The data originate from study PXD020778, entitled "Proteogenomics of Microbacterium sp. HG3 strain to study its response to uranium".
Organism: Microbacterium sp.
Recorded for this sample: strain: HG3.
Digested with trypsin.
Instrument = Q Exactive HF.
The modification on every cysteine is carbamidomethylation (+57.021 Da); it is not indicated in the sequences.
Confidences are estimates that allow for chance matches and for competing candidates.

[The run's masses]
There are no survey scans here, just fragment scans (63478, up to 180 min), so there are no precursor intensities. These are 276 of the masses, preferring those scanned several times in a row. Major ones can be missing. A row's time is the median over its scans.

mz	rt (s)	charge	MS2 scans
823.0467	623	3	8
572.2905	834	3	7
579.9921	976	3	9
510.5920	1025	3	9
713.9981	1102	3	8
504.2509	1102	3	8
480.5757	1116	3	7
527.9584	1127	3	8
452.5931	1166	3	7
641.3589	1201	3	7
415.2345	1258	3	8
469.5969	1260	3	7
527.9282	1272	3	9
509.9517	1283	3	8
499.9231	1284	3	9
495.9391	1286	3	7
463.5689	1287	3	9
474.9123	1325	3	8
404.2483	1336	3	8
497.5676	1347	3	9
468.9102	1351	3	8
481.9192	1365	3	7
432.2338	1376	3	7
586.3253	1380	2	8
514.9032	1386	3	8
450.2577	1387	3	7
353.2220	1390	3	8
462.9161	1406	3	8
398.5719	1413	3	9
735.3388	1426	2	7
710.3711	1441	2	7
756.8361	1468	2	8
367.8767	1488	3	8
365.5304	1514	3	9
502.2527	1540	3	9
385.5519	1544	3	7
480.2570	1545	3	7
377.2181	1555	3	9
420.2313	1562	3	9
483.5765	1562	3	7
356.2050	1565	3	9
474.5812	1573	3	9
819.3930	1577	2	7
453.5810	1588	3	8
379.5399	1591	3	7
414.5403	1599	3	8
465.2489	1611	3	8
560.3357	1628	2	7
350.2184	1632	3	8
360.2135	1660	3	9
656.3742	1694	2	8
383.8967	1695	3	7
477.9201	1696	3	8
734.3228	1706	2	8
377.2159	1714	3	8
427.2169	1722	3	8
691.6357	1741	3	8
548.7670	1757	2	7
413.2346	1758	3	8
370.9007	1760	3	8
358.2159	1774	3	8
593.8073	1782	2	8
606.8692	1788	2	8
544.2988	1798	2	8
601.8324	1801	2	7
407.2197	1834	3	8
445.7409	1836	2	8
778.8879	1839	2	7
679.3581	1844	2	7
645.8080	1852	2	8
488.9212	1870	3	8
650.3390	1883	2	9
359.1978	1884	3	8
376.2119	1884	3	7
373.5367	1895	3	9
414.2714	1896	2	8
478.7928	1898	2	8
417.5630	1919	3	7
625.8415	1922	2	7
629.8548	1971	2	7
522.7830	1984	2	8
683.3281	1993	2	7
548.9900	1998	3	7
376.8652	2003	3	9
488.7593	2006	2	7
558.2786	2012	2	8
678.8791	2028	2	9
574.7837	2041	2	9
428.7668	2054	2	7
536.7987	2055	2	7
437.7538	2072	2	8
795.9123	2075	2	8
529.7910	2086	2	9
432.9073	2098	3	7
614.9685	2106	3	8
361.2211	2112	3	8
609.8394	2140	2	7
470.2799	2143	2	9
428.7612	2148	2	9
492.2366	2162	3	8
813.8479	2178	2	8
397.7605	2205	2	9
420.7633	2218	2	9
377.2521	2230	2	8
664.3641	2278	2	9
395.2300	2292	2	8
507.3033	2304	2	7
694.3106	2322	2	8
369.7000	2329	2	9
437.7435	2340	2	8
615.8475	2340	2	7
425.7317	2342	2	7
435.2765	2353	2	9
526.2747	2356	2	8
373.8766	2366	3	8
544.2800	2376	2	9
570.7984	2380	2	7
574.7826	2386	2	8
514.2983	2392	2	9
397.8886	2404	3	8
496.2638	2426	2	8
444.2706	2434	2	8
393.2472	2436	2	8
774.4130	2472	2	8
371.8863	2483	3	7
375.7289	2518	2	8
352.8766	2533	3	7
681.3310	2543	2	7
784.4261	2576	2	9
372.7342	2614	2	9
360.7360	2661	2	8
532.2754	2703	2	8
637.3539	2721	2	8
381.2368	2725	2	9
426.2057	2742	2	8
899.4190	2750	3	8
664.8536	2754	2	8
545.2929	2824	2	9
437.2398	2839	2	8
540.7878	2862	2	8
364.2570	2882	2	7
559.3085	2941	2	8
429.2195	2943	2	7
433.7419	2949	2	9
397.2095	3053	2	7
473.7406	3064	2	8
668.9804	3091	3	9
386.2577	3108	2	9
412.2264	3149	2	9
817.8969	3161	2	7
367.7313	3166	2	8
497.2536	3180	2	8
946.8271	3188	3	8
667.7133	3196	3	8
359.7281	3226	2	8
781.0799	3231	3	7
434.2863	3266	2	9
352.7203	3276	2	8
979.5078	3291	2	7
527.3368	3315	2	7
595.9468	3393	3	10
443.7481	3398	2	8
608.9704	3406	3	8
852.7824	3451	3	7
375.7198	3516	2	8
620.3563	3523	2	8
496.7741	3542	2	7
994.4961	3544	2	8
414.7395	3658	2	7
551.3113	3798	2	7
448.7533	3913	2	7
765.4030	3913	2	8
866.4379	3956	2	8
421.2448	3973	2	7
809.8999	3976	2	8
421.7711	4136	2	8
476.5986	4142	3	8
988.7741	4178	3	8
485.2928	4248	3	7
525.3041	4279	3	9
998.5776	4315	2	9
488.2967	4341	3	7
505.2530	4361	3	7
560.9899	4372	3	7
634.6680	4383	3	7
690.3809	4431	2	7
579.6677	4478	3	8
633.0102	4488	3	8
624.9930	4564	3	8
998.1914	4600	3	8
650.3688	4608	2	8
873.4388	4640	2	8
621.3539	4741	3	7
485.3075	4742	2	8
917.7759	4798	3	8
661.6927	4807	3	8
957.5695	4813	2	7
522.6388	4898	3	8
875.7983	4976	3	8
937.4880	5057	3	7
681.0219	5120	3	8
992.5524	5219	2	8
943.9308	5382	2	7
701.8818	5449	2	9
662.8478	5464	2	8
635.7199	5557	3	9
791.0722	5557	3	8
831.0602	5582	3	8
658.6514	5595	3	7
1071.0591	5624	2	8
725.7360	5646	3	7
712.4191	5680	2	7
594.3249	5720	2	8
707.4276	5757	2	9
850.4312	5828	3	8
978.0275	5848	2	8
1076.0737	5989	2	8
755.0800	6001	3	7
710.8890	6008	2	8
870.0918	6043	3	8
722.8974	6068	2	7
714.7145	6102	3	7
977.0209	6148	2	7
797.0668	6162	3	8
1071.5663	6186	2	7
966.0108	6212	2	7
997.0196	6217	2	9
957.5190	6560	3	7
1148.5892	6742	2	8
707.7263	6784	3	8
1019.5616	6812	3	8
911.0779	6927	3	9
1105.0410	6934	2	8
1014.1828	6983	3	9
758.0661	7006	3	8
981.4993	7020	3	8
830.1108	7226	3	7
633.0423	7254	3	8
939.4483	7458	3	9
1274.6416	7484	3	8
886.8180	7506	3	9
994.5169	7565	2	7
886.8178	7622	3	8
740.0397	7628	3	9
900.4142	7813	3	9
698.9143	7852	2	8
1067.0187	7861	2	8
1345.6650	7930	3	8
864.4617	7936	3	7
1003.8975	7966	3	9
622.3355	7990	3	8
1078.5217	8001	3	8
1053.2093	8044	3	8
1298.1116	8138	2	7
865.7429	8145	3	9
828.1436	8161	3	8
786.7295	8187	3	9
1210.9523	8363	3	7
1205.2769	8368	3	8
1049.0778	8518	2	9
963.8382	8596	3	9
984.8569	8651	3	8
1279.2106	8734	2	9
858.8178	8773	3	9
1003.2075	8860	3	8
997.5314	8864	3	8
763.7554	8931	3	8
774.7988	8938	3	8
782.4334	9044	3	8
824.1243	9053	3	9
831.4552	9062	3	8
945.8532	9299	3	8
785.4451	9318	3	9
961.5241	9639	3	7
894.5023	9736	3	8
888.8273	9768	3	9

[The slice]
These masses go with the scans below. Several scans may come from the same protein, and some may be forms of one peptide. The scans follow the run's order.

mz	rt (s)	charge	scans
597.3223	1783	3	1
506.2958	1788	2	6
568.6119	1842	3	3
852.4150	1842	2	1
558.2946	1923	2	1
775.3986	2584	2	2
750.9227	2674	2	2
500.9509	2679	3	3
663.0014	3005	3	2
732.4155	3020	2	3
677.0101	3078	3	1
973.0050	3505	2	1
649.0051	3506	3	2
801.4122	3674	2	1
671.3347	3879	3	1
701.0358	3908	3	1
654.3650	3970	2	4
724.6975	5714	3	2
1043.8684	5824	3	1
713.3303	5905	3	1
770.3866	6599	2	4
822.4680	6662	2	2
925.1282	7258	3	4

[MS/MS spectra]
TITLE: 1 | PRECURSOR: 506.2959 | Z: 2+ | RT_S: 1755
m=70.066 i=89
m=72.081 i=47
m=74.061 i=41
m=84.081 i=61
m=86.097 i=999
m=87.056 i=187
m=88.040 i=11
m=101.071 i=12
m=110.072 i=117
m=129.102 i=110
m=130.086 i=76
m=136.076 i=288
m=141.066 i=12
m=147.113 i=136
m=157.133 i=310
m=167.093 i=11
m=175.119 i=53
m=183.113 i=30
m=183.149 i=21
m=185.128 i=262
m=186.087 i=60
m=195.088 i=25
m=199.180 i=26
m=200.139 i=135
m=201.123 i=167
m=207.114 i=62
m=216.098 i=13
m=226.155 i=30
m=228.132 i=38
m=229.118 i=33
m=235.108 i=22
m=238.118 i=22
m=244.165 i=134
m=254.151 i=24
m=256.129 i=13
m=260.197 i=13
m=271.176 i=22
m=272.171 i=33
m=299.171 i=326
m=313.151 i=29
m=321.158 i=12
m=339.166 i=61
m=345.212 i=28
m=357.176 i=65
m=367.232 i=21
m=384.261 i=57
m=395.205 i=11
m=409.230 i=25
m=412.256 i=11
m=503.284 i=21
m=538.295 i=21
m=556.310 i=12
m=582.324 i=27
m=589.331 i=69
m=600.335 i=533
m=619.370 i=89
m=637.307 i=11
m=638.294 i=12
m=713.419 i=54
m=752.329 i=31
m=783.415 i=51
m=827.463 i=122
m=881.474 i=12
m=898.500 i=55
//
Assigned peaks: {"y1 +K": 147.11, "y2 +P": 244.17, "y3 +T": 345.21, "y5 +GT": 503.28, "y6 +P": 600.34, "y7 +L": 713.42, "y8 +N": 827.46, "y9 +A": 898.50, "b2 +LA": 185.13, "b3 +N": 299.17, "b4 +L": 412.26, "y1-H2O": 129.10, "y1-NH3": 130.09, "y2-H2O": 226.16, "y6-H2O": 582.32, "y9-NH3": 881.47, "a2": 157.13, "a3": 271.18, "a4": 384.26, "int. AN": 186.09, "int. NL-CO": 200.14, "int. NL": 228.13, "int. PGT-H2O": 238.12, "int. PGT": 256.13, "int. PGTT": 357.18, "immonium P": 70.07, "immonium T": 74.06, "immonium K-NH3": 84.08, "immonium L/I": 86.10, "immonium N": 87.06}
Possible sequences:
  LANLPGTTPK | near certain

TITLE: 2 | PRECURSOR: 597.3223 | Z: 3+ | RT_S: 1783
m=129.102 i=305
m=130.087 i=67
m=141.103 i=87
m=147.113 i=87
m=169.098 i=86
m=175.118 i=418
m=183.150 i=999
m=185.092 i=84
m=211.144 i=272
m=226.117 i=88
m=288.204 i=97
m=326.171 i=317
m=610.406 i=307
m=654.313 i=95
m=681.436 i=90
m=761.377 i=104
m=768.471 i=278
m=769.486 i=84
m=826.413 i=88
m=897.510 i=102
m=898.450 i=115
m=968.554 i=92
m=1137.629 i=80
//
Assigned peaks: {"y1 +K": 147.11, "y5": 610.41, "y6 +A": 681.44, "y7 +S": 768.47, "y8 +E": 897.51, "y9 +A": 968.55, "b2 +PI": 211.14, "b3 +D": 326.17, "b7": 654.31, "y1-H2O": 129.10, "y1-NH3": 130.09, "a2": 183.15, "int. PA-CO": 141.10, "int. PA": 169.10, "int. PS": 185.09, "int. GPA": 226.12}
Possible sequences:
  PIDPSSGPAAESAPRPLK | near certain

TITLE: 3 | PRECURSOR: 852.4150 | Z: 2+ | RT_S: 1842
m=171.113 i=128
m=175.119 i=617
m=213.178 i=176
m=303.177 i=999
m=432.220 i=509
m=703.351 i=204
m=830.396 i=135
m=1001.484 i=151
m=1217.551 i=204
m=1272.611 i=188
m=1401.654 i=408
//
Assigned peaks: {"y1 +R": 175.12, "y2 +Q": 303.18, "y3 +E": 432.22, "y5 +RD": 703.35, "b10": 1001.48, "b12 +RD": 1272.61, "b13 +E": 1401.65, "y10-NH3": 1217.55, "a2": 171.11}
Possible sequences:
  TPASLSSELDRDEQR | very likely
Protein: DNA topoisomerase 1 (topA_1, A0A4Y4B4J7, Microbacterium maritypicum)

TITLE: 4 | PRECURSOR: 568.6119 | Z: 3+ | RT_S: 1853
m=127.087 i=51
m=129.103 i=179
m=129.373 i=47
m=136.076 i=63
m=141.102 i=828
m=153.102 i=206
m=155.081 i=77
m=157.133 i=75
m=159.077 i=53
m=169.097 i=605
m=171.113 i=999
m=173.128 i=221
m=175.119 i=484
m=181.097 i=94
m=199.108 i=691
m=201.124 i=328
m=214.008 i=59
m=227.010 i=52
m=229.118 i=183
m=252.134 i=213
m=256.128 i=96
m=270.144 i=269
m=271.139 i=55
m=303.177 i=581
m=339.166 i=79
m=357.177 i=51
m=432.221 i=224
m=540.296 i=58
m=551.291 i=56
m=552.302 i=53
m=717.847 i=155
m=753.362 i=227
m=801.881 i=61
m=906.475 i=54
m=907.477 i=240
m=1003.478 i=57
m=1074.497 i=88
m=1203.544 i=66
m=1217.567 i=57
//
Same neutral mass as scan 3, in a different charge state and at about the same time. Recurring here: scan 3's y1, y2 and y3.
Assigned peaks: {"y1 +R": 175.12, "y2 +Q": 303.18, "y3 +E": 432.22, "y12 2+": 717.85, "y13 2+ +A": 753.36, "y14 2+ +P": 801.88, "b2 +TP": 199.11, "b3 +A": 270.14, "b4 +S": 357.18, "b2-H2O": 181.10, "b3-H2O": 252.13, "b4-H2O": 339.17, "a2": 171.11, "int. PA-CO": 141.10, "int. AS": 159.08, "int. PA": 169.10, "int. SL-CO": 173.13, "int. SL": 201.12, "int. LD": 229.12, "int. PAS": 256.13}
Possible sequences:
  TPASLSSELDRDEQR | near certain
Protein: DNA topoisomerase 1 (topA_1, A0A4Y4B4J7, Microbacterium maritypicum)

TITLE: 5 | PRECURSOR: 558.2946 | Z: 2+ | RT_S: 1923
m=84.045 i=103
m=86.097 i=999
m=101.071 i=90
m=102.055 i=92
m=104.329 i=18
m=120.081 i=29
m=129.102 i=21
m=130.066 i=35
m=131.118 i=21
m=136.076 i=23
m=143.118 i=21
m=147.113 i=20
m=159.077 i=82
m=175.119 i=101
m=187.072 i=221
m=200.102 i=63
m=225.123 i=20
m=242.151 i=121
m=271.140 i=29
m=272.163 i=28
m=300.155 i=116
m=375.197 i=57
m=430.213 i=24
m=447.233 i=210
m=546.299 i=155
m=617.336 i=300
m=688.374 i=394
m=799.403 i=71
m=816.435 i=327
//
Assigned peaks: {"y1 +R": 175.12, "y4 +GNT": 447.23, "y5 +V": 546.30, "y6 +A": 617.34, "y7 +A": 688.37, "y8 +Q": 816.44, "b2 +DA": 187.07, "b3 +I": 300.16, "y8-NH3": 799.40, "a2": 159.08, "a3": 272.16, "int. QA": 200.10, "int. IQ": 242.15, "int. QAA": 271.14, "immonium Q-NH3": 84.05, "immonium L/I": 86.10, "immonium Q": 101.07}
Possible sequences:
  DAIQAAVGNTR | near certain
Protein: DNA topoisomerase 1 (topA_1, A0A4Y4B4J7, Microbacterium maritypicum)

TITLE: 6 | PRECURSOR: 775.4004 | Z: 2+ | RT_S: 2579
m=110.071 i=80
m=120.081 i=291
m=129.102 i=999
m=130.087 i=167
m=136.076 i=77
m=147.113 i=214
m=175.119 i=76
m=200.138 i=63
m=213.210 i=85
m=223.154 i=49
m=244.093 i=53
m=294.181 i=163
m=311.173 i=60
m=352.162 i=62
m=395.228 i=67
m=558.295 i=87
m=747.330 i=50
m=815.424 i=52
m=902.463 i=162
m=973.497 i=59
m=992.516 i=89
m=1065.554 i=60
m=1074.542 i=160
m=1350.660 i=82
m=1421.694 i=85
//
Assigned peaks: {"y1 +K": 147.11, "y2 +F": 294.18, "y3 +T": 395.23, "y4 +Y": 558.30, "y7 +GTV": 815.42, "y8 +S": 902.46, "y9 +A": 973.50, "y10 +T": 1074.54, "y12 +EF": 1350.66, "y13 +A": 1421.69, "b2 +KA": 200.14, "b10": 992.52, "y1-H2O": 129.10, "y1-NH3": 130.09, "b3-H2O": 311.17, "immonium F": 120.08, "immonium Y": 136.08}
Possible sequences:
  KAEFTASGTVYTFK | near certain
Protein: DNA topoisomerase 1 (topA_1, A0A4Y4B4J7, Microbacterium maritypicum)

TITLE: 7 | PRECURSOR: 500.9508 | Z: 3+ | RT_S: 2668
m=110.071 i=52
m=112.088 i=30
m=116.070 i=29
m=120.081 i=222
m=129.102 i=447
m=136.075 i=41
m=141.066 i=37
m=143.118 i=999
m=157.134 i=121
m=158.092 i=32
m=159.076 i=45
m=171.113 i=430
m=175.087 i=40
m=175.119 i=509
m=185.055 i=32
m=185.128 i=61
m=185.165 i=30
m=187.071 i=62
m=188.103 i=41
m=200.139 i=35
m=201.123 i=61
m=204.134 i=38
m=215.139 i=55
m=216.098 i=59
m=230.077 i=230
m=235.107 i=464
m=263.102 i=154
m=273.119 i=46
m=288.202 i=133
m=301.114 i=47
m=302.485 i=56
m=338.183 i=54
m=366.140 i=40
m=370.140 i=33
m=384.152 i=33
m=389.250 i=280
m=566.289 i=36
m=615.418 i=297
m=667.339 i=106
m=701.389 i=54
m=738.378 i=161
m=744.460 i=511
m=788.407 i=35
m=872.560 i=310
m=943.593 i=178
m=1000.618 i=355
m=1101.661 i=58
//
Assigned peaks: {"y1 +R": 175.12, "y2 +I": 288.20, "y3 +T": 389.25, "y5 +LL": 615.42, "y6 +E": 744.46, "y7 +K": 872.56, "y8 +A": 943.59, "y9 +G": 1000.62, "y10 +T": 1101.66, "y13 2+ +ADN": 701.39, "b2 +VA": 171.11, "y1-NH3": 158.09, "a2": 143.12, "int. TG-H2O": 141.07, "int. TG": 159.08, "int. AD": 187.07, "int. NT-CO": 188.10, "int. AK": 200.14, "int. LT": 215.14, "int. NT": 216.10, "int. DN": 230.08, "int. NTG": 273.12, "int. ADN": 301.11, "immonium R-NH3": 112.09}
Possible sequences:
  VADNTGAKELLTIR | near certain
Protein: 50S ribosomal protein L14 (rplN, A0ACD4B3V3, Microbacterium maritypicum)

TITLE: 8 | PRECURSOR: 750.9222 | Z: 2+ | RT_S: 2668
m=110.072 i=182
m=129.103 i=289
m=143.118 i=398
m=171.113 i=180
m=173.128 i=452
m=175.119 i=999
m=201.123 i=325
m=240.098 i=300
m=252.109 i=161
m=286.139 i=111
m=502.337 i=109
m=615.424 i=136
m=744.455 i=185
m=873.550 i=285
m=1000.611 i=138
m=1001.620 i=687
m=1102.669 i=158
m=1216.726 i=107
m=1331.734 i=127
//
The same neutral mass as scan 7, at another charge and at about the same time. Recurring here: that scan's b2, y1, y5, y6 and y9.
Assigned peaks: {"y1 +R": 175.12, "y4 +LTI": 502.34, "y5 +L": 615.42, "y6 +E": 744.46, "y9 +GAK": 1000.61, "b2 +VA": 171.11, "b3 +D": 286.14, "a2": 143.12}
Possible sequences:
  VADNTGAKELLTIR | near certain
Protein: 50S ribosomal protein L14 (rplN, A0ACD4B3V3, Microbacterium maritypicum)

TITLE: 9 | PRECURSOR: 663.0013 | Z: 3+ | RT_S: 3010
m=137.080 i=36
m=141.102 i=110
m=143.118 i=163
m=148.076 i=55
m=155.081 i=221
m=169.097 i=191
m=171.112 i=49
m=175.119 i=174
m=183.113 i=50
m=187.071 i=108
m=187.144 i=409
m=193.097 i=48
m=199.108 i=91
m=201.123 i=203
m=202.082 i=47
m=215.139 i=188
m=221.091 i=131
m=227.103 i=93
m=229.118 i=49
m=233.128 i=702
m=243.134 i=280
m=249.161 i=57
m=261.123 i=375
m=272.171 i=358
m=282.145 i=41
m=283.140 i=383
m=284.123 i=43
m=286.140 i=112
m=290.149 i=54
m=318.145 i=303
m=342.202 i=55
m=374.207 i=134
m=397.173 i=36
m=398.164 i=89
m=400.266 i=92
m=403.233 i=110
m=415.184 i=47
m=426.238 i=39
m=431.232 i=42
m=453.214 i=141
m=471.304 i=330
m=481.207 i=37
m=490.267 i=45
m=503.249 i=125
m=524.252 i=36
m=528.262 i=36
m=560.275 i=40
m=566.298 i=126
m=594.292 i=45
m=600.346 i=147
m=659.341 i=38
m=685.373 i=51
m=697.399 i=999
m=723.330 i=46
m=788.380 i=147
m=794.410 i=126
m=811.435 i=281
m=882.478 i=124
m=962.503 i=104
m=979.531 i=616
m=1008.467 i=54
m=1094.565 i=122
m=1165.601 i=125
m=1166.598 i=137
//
Assigned peaks: {"y1 +R": 175.12, "y2 +P": 272.17, "y3 +K": 400.27, "y4 +A": 471.30, "y5 +E": 600.35, "y6 +P": 697.40, "y7 +N": 811.44, "y8 +A": 882.48, "y9 +P": 979.53, "y9 2+": 490.27, "y10 +D": 1094.57, "y11 +A": 1165.60, "b2 +YG": 221.09, "b3 +P": 318.15, "b4 +Y": 481.21, "b5 +L": 594.29, "b6 +E": 723.33, "b9 +VAD": 1008.47, "y7-NH3": 794.41, "y9-NH3": 962.50, "a2": 193.10, "a3": 290.15, "a4": 453.21, "a5": 566.30, "int. PA-CO": 141.10, "int. VA-CO": 143.12, "int. GP": 155.08, "int. PA": 169.10, "int. VA": 171.11, "int. AD": 187.07, "int. PE-CO": 199.11, "int. EV-CO": 201.12, "int. LE-CO": 215.14, "int. PE": 227.10, "int. EV": 229.12, "int. PY-CO": 233.13, "int. LE": 243.13, "int. PY": 261.12, "int. PAN": 283.14, "int. ADP": 284.12, "int. VAD": 286.14, "int. LEV": 342.20, "int. PYL": 374.21, "int. DPAN": 398.16, "int. EVAD": 415.18, "int. GPYL": 431.23, "int. PYLE": 503.25, "y11 13C": 1166.60}
Possible sequences:
  YGPYLEVADPANPEAKPR | near certain
Protein: DNA topoisomerase 1 (topA_1, A0A4Y4B4J7, Microbacterium maritypicum)

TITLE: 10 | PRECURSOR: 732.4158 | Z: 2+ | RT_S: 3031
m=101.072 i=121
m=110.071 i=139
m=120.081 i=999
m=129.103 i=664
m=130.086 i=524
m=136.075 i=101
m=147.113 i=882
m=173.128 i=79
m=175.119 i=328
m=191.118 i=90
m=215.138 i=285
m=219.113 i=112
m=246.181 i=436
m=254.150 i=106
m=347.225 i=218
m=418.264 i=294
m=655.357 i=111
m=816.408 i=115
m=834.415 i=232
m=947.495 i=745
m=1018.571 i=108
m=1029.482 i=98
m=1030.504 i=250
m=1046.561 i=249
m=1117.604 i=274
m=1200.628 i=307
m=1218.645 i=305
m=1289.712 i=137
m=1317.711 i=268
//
Assigned peaks: {"y1 +K": 147.11, "y2 +V": 246.18, "y3 +T": 347.23, "y4 +A": 418.26, "b8": 834.42, "b9 +I": 947.50, "b10 +V": 1046.56, "b11 +A": 1117.60, "b12 +T": 1218.65, "b13 +V": 1317.71, "y1-H2O": 129.10, "y1-NH3": 130.09, "y13-H2O": 1289.71, "b8-H2O": 816.41, "b12-H2O": 1200.63, "a10": 1018.57, "int. TI": 215.14, "immonium Y": 136.08}
Possible sequences:
  RYAGLGDTIVATVK | very likely
Protein: 50S ribosomal protein L14 (rplN, A0ACD4B3V3, Microbacterium maritypicum)

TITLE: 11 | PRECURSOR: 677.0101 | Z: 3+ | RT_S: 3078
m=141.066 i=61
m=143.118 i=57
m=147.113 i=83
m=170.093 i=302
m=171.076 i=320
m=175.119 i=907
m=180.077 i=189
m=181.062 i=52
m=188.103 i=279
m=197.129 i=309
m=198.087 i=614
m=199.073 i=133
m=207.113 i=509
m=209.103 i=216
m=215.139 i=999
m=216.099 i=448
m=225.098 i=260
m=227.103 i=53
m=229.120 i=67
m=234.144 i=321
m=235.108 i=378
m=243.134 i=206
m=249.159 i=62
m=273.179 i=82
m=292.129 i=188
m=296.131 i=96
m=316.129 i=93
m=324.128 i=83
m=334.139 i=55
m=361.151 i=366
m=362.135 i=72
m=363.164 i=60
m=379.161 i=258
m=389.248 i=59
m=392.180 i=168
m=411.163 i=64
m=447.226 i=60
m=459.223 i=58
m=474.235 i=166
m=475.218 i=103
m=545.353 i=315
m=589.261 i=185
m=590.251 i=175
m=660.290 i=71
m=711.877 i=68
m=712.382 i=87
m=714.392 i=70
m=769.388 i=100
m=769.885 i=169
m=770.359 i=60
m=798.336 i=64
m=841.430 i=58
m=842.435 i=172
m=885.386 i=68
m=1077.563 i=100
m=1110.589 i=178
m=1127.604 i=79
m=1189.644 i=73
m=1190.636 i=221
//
Assigned peaks: {"y1 +R": 175.12, "y4 +TLR": 545.35, "y4 2+": 273.18, "y10": 1127.60, "y13 2+ +AHS": 711.88, "y14 2+ +D": 769.39, "b2 +QS": 216.10, "b3 +Y": 379.16, "y6-NH3": 714.39, "y10-NH3": 1110.59, "b2-H2O": 198.09, "b2-NH3": 199.07, "b3-H2O": 361.15, "b3-NH3": 362.14, "b4-H2O": 474.24, "b4-NH3": 475.22, "b5-H2O": 589.26, "b5-NH3": 590.25, "b6-H2O": 660.29, "b7-NH3": 798.34, "b8-NH3": 885.39, "a2": 188.10, "int. TL-H2O": 197.13, "int. AH": 209.10, "int. TL": 215.14, "int. HS": 225.10, "int. PE": 227.10, "int. LD": 229.12, "int. DAH": 324.13, "int. YLD": 392.18, "int. DAHS": 411.16, "y13 2+ 13C": 712.38, "y14 2+ 13C": 769.89}
Possible sequences:
  QSYLDAHSPEGLADTLRR | very likely

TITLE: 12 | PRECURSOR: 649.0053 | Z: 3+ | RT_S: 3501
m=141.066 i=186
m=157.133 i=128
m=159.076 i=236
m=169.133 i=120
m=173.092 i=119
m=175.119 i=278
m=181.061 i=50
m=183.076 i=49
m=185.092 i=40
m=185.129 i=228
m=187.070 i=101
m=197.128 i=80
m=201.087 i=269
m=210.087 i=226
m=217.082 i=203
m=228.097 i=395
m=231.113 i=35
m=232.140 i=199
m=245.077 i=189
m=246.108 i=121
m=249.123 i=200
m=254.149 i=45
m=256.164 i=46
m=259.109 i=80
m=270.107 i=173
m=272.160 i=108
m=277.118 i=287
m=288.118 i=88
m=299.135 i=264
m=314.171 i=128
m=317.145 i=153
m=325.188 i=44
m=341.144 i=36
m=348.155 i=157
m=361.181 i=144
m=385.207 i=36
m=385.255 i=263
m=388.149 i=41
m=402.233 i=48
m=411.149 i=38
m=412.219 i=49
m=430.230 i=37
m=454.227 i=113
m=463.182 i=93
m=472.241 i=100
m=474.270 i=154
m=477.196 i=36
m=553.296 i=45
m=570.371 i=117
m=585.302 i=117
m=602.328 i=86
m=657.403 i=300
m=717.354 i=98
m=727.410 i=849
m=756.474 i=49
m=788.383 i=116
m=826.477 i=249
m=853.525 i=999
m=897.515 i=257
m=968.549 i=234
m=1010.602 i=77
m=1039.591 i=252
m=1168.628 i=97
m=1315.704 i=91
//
Assigned peaks: {"y1 +R": 175.12, "y3 +PI": 385.26, "y5 +GK": 570.37, "y6 +S": 657.40, "y7 +V": 756.47, "y8 +P": 853.53, "y9 +D": 968.55, "y10 +A": 1039.59, "y11 +E": 1168.63, "y12 +F": 1315.70, "b2 +AS": 159.08, "b3 +S": 246.11, "b4 +A": 317.15, "b5 +L": 430.23, "b2-H2O": 141.07, "b3-H2O": 228.10, "b4-H2O": 299.14, "b5-H2O": 412.22, "a5": 402.23, "int. AL-CO": 157.13, "int. PV-CO": 169.13, "int. AE-CO": 173.09, "int. AE-H2O": 183.08, "int. AL": 185.13, "int. AD": 187.07, "int. PV": 197.13, "int. AE": 201.09, "int. EF-CO": 249.12, "int. SAL-H2O": 254.15, "int. ALA": 256.16, "int. EF-H2O": 259.11, "int. SAL": 272.16, "int. EF": 277.12, "int. LAE": 314.17, "int. AEF": 348.16, "int. ALAE": 385.21, "int. FEAD": 463.18, "int. AEFE": 477.20}
Possible sequences:
  ASSALAEFEADPVSGKPIR | near certain
Protein: DNA topoisomerase 1 (topA_1, A0A4Y4B4J7, Microbacterium maritypicum)
Probably co-isolated: GTELAVPENIVR, charge 2, m/z 649.36; its peaks: b3 288.12, b5 472.24, y6 727.41, y7 826.48, y8 897.52, y9 1010.60

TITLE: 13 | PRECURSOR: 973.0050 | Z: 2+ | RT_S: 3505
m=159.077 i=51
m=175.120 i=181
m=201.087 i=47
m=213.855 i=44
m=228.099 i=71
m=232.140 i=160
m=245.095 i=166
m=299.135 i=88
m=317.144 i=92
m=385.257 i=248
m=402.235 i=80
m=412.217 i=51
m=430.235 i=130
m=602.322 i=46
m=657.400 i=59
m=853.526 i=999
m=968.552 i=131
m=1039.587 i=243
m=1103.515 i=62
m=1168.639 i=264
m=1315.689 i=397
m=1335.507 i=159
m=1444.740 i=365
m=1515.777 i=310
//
The same neutral mass as scan 12, at another charge and at about the same time. Shared peaks include scan 12's y1, y3, y6, y8, y9, y10, y11 and y12.
Assigned peaks: {"y1 +R": 175.12, "y3 +PI": 385.26, "y6 +SGK": 657.40, "y8 +PV": 853.53, "y9 +D": 968.55, "y10 +A": 1039.59, "y11 +E": 1168.64, "y12 +F": 1315.69, "y13 +E": 1444.74, "y14 +A": 1515.78, "b2 +AS": 159.08, "b4 +SA": 317.14, "b5 +L": 430.24, "b3-H2O": 228.10, "b4-H2O": 299.14, "b5-H2O": 412.22, "a5": 402.24, "int. AE": 201.09}
Possible sequences:
  ASSALAEFEADPVSGKPIR | near certain
Protein: DNA topoisomerase 1 (topA_1, A0A4Y4B4J7, Microbacterium maritypicum)

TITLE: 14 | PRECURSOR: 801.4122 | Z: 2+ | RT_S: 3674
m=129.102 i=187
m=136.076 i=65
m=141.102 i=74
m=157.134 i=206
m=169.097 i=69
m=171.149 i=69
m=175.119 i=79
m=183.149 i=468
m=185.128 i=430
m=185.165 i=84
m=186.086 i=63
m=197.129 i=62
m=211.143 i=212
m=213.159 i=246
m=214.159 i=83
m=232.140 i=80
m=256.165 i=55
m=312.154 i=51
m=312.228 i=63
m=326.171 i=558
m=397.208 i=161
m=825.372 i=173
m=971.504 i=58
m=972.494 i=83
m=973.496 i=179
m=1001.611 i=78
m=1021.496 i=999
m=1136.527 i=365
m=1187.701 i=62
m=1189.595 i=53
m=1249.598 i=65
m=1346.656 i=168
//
Assigned peaks: {"y1 +R": 175.12, "y2 +G": 232.14, "y7": 825.37, "y9 +PV": 1021.50, "y10 +D": 1136.53, "y11 +I": 1249.60, "y12 +P": 1346.66, "b2 +IA": 185.13, "b3 +A": 256.17, "a2": 157.13, "int. AP-CO": 141.10, "int. AP": 169.10, "int. PI-CO": 183.15, "int. PV": 197.13, "int. PI": 211.14, "int. DPV": 312.15, "int. PID": 326.17, "int. APID": 397.21, "immonium Y": 136.08}
Possible sequences:
  IAAPIDPVYETAEGR | near certain

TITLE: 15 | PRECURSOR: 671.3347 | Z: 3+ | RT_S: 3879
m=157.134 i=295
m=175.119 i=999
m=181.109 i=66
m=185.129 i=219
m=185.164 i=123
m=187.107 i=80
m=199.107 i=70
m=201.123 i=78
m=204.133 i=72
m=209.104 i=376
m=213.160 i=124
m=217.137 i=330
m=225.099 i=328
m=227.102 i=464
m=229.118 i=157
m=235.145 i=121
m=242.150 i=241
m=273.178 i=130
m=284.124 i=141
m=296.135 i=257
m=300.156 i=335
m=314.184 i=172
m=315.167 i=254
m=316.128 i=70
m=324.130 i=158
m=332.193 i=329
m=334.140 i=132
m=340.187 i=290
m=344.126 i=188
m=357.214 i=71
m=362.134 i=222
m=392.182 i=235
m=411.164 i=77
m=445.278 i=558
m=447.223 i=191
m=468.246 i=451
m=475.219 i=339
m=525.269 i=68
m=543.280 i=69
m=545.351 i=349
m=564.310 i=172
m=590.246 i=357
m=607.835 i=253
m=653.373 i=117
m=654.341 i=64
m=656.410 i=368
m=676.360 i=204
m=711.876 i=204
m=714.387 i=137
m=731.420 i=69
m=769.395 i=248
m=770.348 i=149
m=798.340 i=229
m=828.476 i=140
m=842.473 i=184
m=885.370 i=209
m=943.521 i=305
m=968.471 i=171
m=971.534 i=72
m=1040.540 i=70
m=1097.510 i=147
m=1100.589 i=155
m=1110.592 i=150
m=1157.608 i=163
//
Compared with scan 11, the neutral mass is about 17.03 Da lighter. Shared peaks include that scan's y1, y4, y4 2+, y13 2+ and y14 2+. Moved by the same mass: scan 11's b3 to 362.13.
Assigned peaks: {"y1 +R": 175.12, "y4 +TLR": 545.35, "y4 2+": 273.18, "y6 +AD": 731.42, "y10 2+": 564.31, "y11 2+ +S": 607.84, "y12 2+ +H": 676.36, "y13 2+ +A": 711.88, "y14 2+ +D": 769.40, "b3 +[Gln->pyro-Glu]-QSY": 362.13, "b4 +L": 475.22, "b5 +D": 590.25, "b7 +AH": 798.34, "b8 +S": 885.37, "y6-NH3": 714.39, "y10-NH3": 1110.59, "b3-H2O": 344.13, "a3": 334.14, "a4": 447.22, "a7": 770.35, "int. GLA": 242.15, "int. PEG": 284.12, "int. AHS": 296.14, "int. DAH": 324.13, "int. YLD": 392.18, "int. DAHS": 411.16, "int. PEGLA": 468.25}
Possible sequences:
  [Gln->pyro-Glu]-QSYLDAHSPEGLADTLRR | near certain
Probably co-isolated: AIDVTADPVATLR, charge 2, m/z 671.37; its peaks: b2 185.13, b3 300.16, y6 656.41, y8 842.47, y9 943.52

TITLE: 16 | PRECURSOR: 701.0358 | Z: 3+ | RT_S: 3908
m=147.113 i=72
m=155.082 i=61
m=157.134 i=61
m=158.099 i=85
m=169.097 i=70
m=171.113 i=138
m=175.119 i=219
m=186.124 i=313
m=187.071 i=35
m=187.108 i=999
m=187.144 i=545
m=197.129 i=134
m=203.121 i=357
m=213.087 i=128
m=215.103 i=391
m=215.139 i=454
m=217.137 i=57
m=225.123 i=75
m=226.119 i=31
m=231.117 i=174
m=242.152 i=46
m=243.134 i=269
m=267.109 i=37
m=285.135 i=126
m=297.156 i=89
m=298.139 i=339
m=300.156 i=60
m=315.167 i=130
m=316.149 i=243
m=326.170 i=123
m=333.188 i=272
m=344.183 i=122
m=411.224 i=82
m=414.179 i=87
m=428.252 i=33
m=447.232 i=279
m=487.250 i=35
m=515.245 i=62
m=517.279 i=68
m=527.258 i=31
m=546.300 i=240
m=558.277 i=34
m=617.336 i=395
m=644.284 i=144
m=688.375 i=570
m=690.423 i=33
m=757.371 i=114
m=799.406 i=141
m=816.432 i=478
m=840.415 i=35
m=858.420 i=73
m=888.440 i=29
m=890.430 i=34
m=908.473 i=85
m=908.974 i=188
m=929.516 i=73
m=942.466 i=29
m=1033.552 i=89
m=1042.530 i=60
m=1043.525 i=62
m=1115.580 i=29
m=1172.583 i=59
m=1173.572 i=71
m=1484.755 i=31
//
Relative to scan 5, this peptide measures about 985.51 Da heavier. The peaks in common include scan 5's y1, y4, y5, y6, y7 and y8. Moved by the same mass: that scan's b2 to 1172.58 (b10 here).
Assigned peaks: {"y1 +R": 175.12, "y4 +GNT": 447.23, "y5 +V": 546.30, "y6 +A": 617.34, "y7 +A": 688.38, "y8 +Q": 816.43, "y9 +I": 929.52, "y11 +DA": 1115.58, "b2 +MV": 231.12, "b4 +FH": 515.25, "b5 +E": 644.28, "b6 +I": 757.37, "b7 +T": 858.42, "b10 +KDA": 1172.58, "b13 +IQA": 1484.76, "y8-NH3": 799.41, "b7-H2O": 840.42, "a2": 203.12, "a4": 487.25, "int. AAV": 242.15, "int. DAI": 300.16, "int. KDA": 315.17, "int. EIT-H2O": 326.17, "int. EIT": 344.18, "int. FHE": 414.18, "int. KDAI": 428.25}
Possible sequences:
  MVFHEITKDAIQAAVGNTR | near certain
Protein: DNA topoisomerase 1 (topA_1, A0A4Y4B4J7, Microbacterium maritypicum)

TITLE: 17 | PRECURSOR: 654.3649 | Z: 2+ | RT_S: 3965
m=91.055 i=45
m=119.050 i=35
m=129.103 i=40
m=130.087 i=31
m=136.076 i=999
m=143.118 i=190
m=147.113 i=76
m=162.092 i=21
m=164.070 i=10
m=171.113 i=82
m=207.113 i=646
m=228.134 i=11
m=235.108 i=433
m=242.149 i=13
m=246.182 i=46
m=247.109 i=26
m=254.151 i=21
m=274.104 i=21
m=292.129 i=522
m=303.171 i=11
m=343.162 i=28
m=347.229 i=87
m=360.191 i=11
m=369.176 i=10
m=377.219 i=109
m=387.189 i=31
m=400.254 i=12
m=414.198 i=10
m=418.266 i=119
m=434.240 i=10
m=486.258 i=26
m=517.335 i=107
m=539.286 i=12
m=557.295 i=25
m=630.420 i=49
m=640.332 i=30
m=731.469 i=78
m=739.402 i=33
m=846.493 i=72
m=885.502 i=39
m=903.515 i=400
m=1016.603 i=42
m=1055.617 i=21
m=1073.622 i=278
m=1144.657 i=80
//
Against scan 10, the neutral mass is about 156.10 Da lighter. Recurring here: scan 10's y1, y2, y3 and y4.
Assigned peaks: {"y1 +K": 147.11, "y2 +V": 246.18, "y3 +T": 347.23, "y4 +A": 418.27, "y5 +V": 517.34, "y6 +I": 630.42, "y7 +T": 731.47, "y8 +D": 846.49, "y9 +G": 903.52, "y10 +L": 1016.60, "y11 +G": 1073.62, "y12 +A": 1144.66, "b2 +YA": 235.11, "b3 +G": 292.13, "y1-H2O": 129.10, "y1-NH3": 130.09, "y4-H2O": 400.25, "y9-H2O": 885.50, "y11-H2O": 1055.62, "a2": 207.11, "int. GL-CO": 143.12, "int. GL": 171.11, "int. GLG": 228.13, "int. AGL": 242.15, "int. GDT": 274.10, "int. GLGD": 343.16, "int. LGDT": 387.19, "immonium Y": 136.08}
Possible sequences:
  YAGLGDTIVATVK | near certain
Protein: 50S ribosomal protein L14 (rplN, A0ACD4B3V3, Microbacterium maritypicum)

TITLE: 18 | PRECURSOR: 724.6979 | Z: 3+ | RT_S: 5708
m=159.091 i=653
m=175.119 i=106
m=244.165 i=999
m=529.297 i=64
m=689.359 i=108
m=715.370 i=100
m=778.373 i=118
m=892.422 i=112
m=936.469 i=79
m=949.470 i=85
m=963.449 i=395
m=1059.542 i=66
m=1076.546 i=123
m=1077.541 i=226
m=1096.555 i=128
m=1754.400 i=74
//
Assigned peaks: {"y2 +PK": 244.17, "y5 +VAD": 529.30, "y6 +W": 715.37, "y8 +AY": 949.47, "y9 +F": 1096.56, "b6": 778.37, "b8 +GG": 892.42, "b9 +A": 963.45, "b10 +I": 1076.55, "y13-NH3 2+": 689.36, "immonium W": 159.09}
Possible sequences:
  RYTEIDGGAIFAYWVADPK | very likely

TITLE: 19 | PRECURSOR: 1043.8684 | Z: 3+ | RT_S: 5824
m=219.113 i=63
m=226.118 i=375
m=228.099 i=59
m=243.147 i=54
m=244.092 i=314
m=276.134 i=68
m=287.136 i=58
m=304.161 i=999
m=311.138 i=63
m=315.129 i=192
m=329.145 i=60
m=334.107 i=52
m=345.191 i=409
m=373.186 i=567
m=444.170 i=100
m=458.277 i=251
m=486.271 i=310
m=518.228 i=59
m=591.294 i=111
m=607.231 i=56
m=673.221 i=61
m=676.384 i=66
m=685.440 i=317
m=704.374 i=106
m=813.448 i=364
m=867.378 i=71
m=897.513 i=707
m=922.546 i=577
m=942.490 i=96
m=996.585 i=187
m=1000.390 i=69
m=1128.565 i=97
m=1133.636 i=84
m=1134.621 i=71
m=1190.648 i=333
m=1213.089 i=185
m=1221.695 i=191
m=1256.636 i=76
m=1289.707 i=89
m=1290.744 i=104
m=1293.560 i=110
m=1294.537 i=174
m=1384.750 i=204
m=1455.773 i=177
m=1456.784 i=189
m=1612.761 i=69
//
Assigned peaks: {"y2 +ER": 304.16, "y7": 813.45, "y8 +E": 942.49, "y9 +W": 1128.57, "y10 +Q": 1256.64, "y20 2+": 1213.09, "b2 +FA": 219.11, "b6": 591.29, "b7 +L": 704.37, "y2-NH3": 287.14, "a7": 676.38, "int. PAG": 226.12, "int. AGF": 276.13, "int. PAGF": 373.19, "int. PAGFL": 486.27}
Possible sequences:
  FAPAGFLPSAEERELEKQWEPILADER selected as M+1 | likely
  FAPAGFLPSAEERELEKQWEPLLADER selected as M+1 | long shot
Mass alone cannot separate the I and L versions.
Protein: Putative carbon starvation protein (MLI01_15980, A0A4Y4BA33, Microbacterium maritypicum)

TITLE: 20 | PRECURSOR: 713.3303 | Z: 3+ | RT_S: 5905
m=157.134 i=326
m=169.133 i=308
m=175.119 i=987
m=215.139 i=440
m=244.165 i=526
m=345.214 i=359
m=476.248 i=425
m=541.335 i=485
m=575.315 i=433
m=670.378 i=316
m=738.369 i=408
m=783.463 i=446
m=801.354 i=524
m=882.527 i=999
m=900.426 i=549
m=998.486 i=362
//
Assigned peaks: {"y1 +R": 175.12, "y4 +VSD": 476.25, "y5 +V": 575.32, "y6 +Y": 738.37, "y8 +PY": 998.49}
Possible sequences:
  YSIDIDNGFDPYYVVSDR | very likely
Protein: DNA topoisomerase 1 (topA_1, A0A4Y4B4J7, Microbacterium maritypicum)
Probably co-isolated: KGDNAPM[Oxidation]AVIELVLEPVTPK, charge 3, m/z 713.06; its peaks: y2 244.17, y3 345.21, y5 541.34, y6 670.38, y7 783.46, b8 801.35, y8 882.53, b9 900.43

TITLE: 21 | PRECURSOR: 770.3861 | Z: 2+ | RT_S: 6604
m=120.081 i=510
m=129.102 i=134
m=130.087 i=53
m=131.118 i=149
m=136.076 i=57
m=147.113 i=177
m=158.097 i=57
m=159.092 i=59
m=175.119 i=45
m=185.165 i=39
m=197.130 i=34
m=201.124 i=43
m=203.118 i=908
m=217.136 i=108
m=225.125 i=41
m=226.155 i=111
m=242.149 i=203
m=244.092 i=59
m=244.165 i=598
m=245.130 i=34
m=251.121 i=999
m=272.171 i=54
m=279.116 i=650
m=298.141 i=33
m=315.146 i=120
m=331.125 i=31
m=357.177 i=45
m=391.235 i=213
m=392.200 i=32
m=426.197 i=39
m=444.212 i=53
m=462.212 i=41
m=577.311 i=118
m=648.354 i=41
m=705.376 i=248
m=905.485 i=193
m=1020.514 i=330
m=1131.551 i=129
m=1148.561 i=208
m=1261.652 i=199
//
Assigned peaks: {"y1 +K": 147.11, "y2 +P": 244.17, "y3 +F": 391.24, "y4 +W": 577.31, "y5 +A": 648.35, "y6 +G": 705.38, "y8 +SI": 905.49, "y9 +D": 1020.51, "y10 +Q": 1148.56, "y11 +L": 1261.65, "b2 +FM": 279.12, "b3 +L": 392.20, "y1-H2O": 129.10, "y1-NH3": 130.09, "y2-H2O": 226.16, "a2": 251.12, "int. SI": 201.12, "int. ML-CO": 217.14, "int. LQ": 242.15, "int. QD": 244.09, "int. ML": 245.13, "int. GAW": 315.15, "int. QDS": 331.13, "int. LQD": 357.18, "int. GAWF": 462.21, "immonium F": 120.08, "immonium W": 159.09}
Possible sequences:
  FMLQDSIGAWFPK | near certain
Protein: Putative carbon starvation protein (MLI01_15980, A0A4Y4BA33, Microbacterium maritypicum)

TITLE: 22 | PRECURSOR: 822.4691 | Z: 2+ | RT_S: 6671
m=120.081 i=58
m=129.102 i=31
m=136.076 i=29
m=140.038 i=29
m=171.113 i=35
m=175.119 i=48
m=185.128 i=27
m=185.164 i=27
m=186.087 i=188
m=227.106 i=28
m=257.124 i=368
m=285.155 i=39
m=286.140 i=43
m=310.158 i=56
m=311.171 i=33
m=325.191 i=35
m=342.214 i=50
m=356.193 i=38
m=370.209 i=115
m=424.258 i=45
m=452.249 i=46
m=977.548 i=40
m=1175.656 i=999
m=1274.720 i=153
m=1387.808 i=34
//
Assigned peaks: {"y1 +R": 175.12, "y8": 977.55, "y10 +PT": 1175.66, "y11 +V": 1274.72, "y12 +L": 1387.81, "b2 +GQ": 186.09, "b3 +A": 257.12, "b4 +L": 370.21, "b5-NH3": 452.25, "a4": 342.21, "int. AL": 185.13, "immonium F": 120.08}
Possible sequences:
  GQALVPTWLAFSVVR | very likely
Protein: DNA topoisomerase 1 (topA_1, A0A4Y4B4J7, Microbacterium maritypicum)

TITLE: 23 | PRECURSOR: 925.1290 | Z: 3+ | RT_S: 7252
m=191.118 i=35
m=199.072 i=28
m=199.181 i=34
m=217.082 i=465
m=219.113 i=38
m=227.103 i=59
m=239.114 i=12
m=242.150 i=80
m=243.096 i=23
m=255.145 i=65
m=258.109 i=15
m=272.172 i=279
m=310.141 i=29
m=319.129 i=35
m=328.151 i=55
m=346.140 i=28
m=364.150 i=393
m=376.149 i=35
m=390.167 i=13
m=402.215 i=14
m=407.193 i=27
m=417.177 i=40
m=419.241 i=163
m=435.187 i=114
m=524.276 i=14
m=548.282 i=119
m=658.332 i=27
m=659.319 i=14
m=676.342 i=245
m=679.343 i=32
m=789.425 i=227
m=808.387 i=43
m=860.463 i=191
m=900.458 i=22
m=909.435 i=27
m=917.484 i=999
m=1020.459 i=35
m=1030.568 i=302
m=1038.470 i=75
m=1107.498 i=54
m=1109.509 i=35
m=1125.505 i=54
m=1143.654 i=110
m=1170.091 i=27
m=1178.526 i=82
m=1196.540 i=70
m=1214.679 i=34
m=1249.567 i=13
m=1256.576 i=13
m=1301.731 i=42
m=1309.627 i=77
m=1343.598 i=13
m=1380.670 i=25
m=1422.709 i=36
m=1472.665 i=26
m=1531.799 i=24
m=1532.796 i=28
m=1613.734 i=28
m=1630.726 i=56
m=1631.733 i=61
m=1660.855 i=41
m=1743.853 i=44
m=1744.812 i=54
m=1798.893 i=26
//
Assigned peaks: {"y2 +PR": 272.17, "y3 +F": 419.24, "y4 +E": 548.28, "y5 +Q": 676.34, "y6 +L": 789.43, "y7 +A": 860.46, "y8 +G": 917.48, "y9 +L": 1030.57, "y10 +L": 1143.65, "y11 +A": 1214.68, "y12 +S": 1301.73, "y14 +TE": 1531.80, "y15 +E": 1660.86, "y21 2+": 1170.09, "b2 +SE": 217.08, "b3 +F": 364.15, "b4 +A": 435.19, "b12": 1343.60, "b13 +E": 1472.67, "b15 +SA": 1630.73, "y2-NH3": 255.15, "y3-NH3": 402.22, "y5-H2O": 658.33, "y5-NH3": 659.32, "y8-NH3": 900.46, "b2-H2O": 199.07, "b3-H2O": 346.14, "b4-H2O": 417.18, "a4": 407.19, "int. FA-CO": 191.12, "int. FA": 219.11, "int. PE": 227.10, "int. TH": 239.11, "int. LQ": 242.15, "int. QE": 258.11, "int. PET-H2O": 310.14, "int. PET": 328.15, "int. PETLTH": 679.34, "y14 13C": 1532.80, "b15 13C": 1631.73}
Possible sequences:
  SEFAPETLTHETESALLGALQEFPR | near certain

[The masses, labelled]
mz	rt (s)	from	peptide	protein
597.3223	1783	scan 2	PIDPSSGPAAESAPRPLK	-
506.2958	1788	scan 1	LANLPGTTPK	-
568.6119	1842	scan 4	TPASLSSELDRDEQR	DNA topoisomerase 1 (A0A4Y4B4J7)
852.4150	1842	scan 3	TPASLSSELDRDEQR	DNA topoisomerase 1 (A0A4Y4B4J7)
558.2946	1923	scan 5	DAIQAAVGNTR	DNA topoisomerase 1 (A0A4Y4B4J7)
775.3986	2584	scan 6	KAEFTASGTVYTFK	DNA topoisomerase 1 (A0A4Y4B4J7)
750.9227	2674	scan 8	VADNTGAKELLTIR	rplN
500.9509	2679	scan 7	VADNTGAKELLTIR	rplN
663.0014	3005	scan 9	YGPYLEVADPANPEAKPR	DNA topoisomerase 1 (A0A4Y4B4J7)
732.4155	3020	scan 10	RYAGLGDTIVATVK	rplN
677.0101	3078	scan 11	QSYLDAHSPEGLADTLRR	-
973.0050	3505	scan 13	ASSALAEFEADPVSGKPIR	DNA topoisomerase 1 (A0A4Y4B4J7)
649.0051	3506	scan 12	ASSALAEFEADPVSGKPIR	DNA topoisomerase 1 (A0A4Y4B4J7)
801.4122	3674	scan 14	IAAPIDPVYETAEGR	-
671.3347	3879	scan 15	[Gln->pyro-Glu]-QSYLDAHSPEGLADTLRR	-
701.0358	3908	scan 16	MVFHEITKDAIQAAVGNTR	DNA topoisomerase 1 (A0A4Y4B4J7)
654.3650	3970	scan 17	YAGLGDTIVATVK	rplN
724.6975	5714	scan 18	RYTEIDGGAIFAYWVADPK	-
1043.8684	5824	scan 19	FAPAGFLPSAEERELEKQWEPILADER selected as M+1 (I or L uncertain)	Putative carbon starvation protein (A0A4Y4BA33)
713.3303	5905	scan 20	YSIDIDNGFDPYYVVSDR	DNA topoisomerase 1 (A0A4Y4B4J7)
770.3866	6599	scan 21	FMLQDSIGAWFPK	Putative carbon starvation protein (A0A4Y4BA33)
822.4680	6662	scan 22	GQALVPTWLAFSVVR	DNA topoisomerase 1 (A0A4Y4B4J7)
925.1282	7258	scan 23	SEFAPETLTHETESALLGALQEFPR	-

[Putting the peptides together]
- Scans 3, 4, 5, 6, 9, 12, 13, 16, 20 and 22: 8 peptides of DNA topoisomerase 1 (topA_1, A0A4Y4B4J7, Microbacterium maritypicum). These scans cover residues 56-73, 121-139, 378-392, 426-439, 528-542, 622-639 and 817-835 of its 953 residues.
- Scans 7, 8, 10 and 17: 3 peptides of 50S ribosomal protein L14 (rplN, A0ACD4B3V3, Microbacterium maritypicum). These scans cover residues 10-23 and 31-44 of its 122 residues.
- Scans 19 and 21: 2 peptides of Putative carbon starvation protein (MLI01_15980, A0A4Y4BA33, Microbacterium maritypicum). These scans cover residues 586-598 and 780-806 of its 811 residues.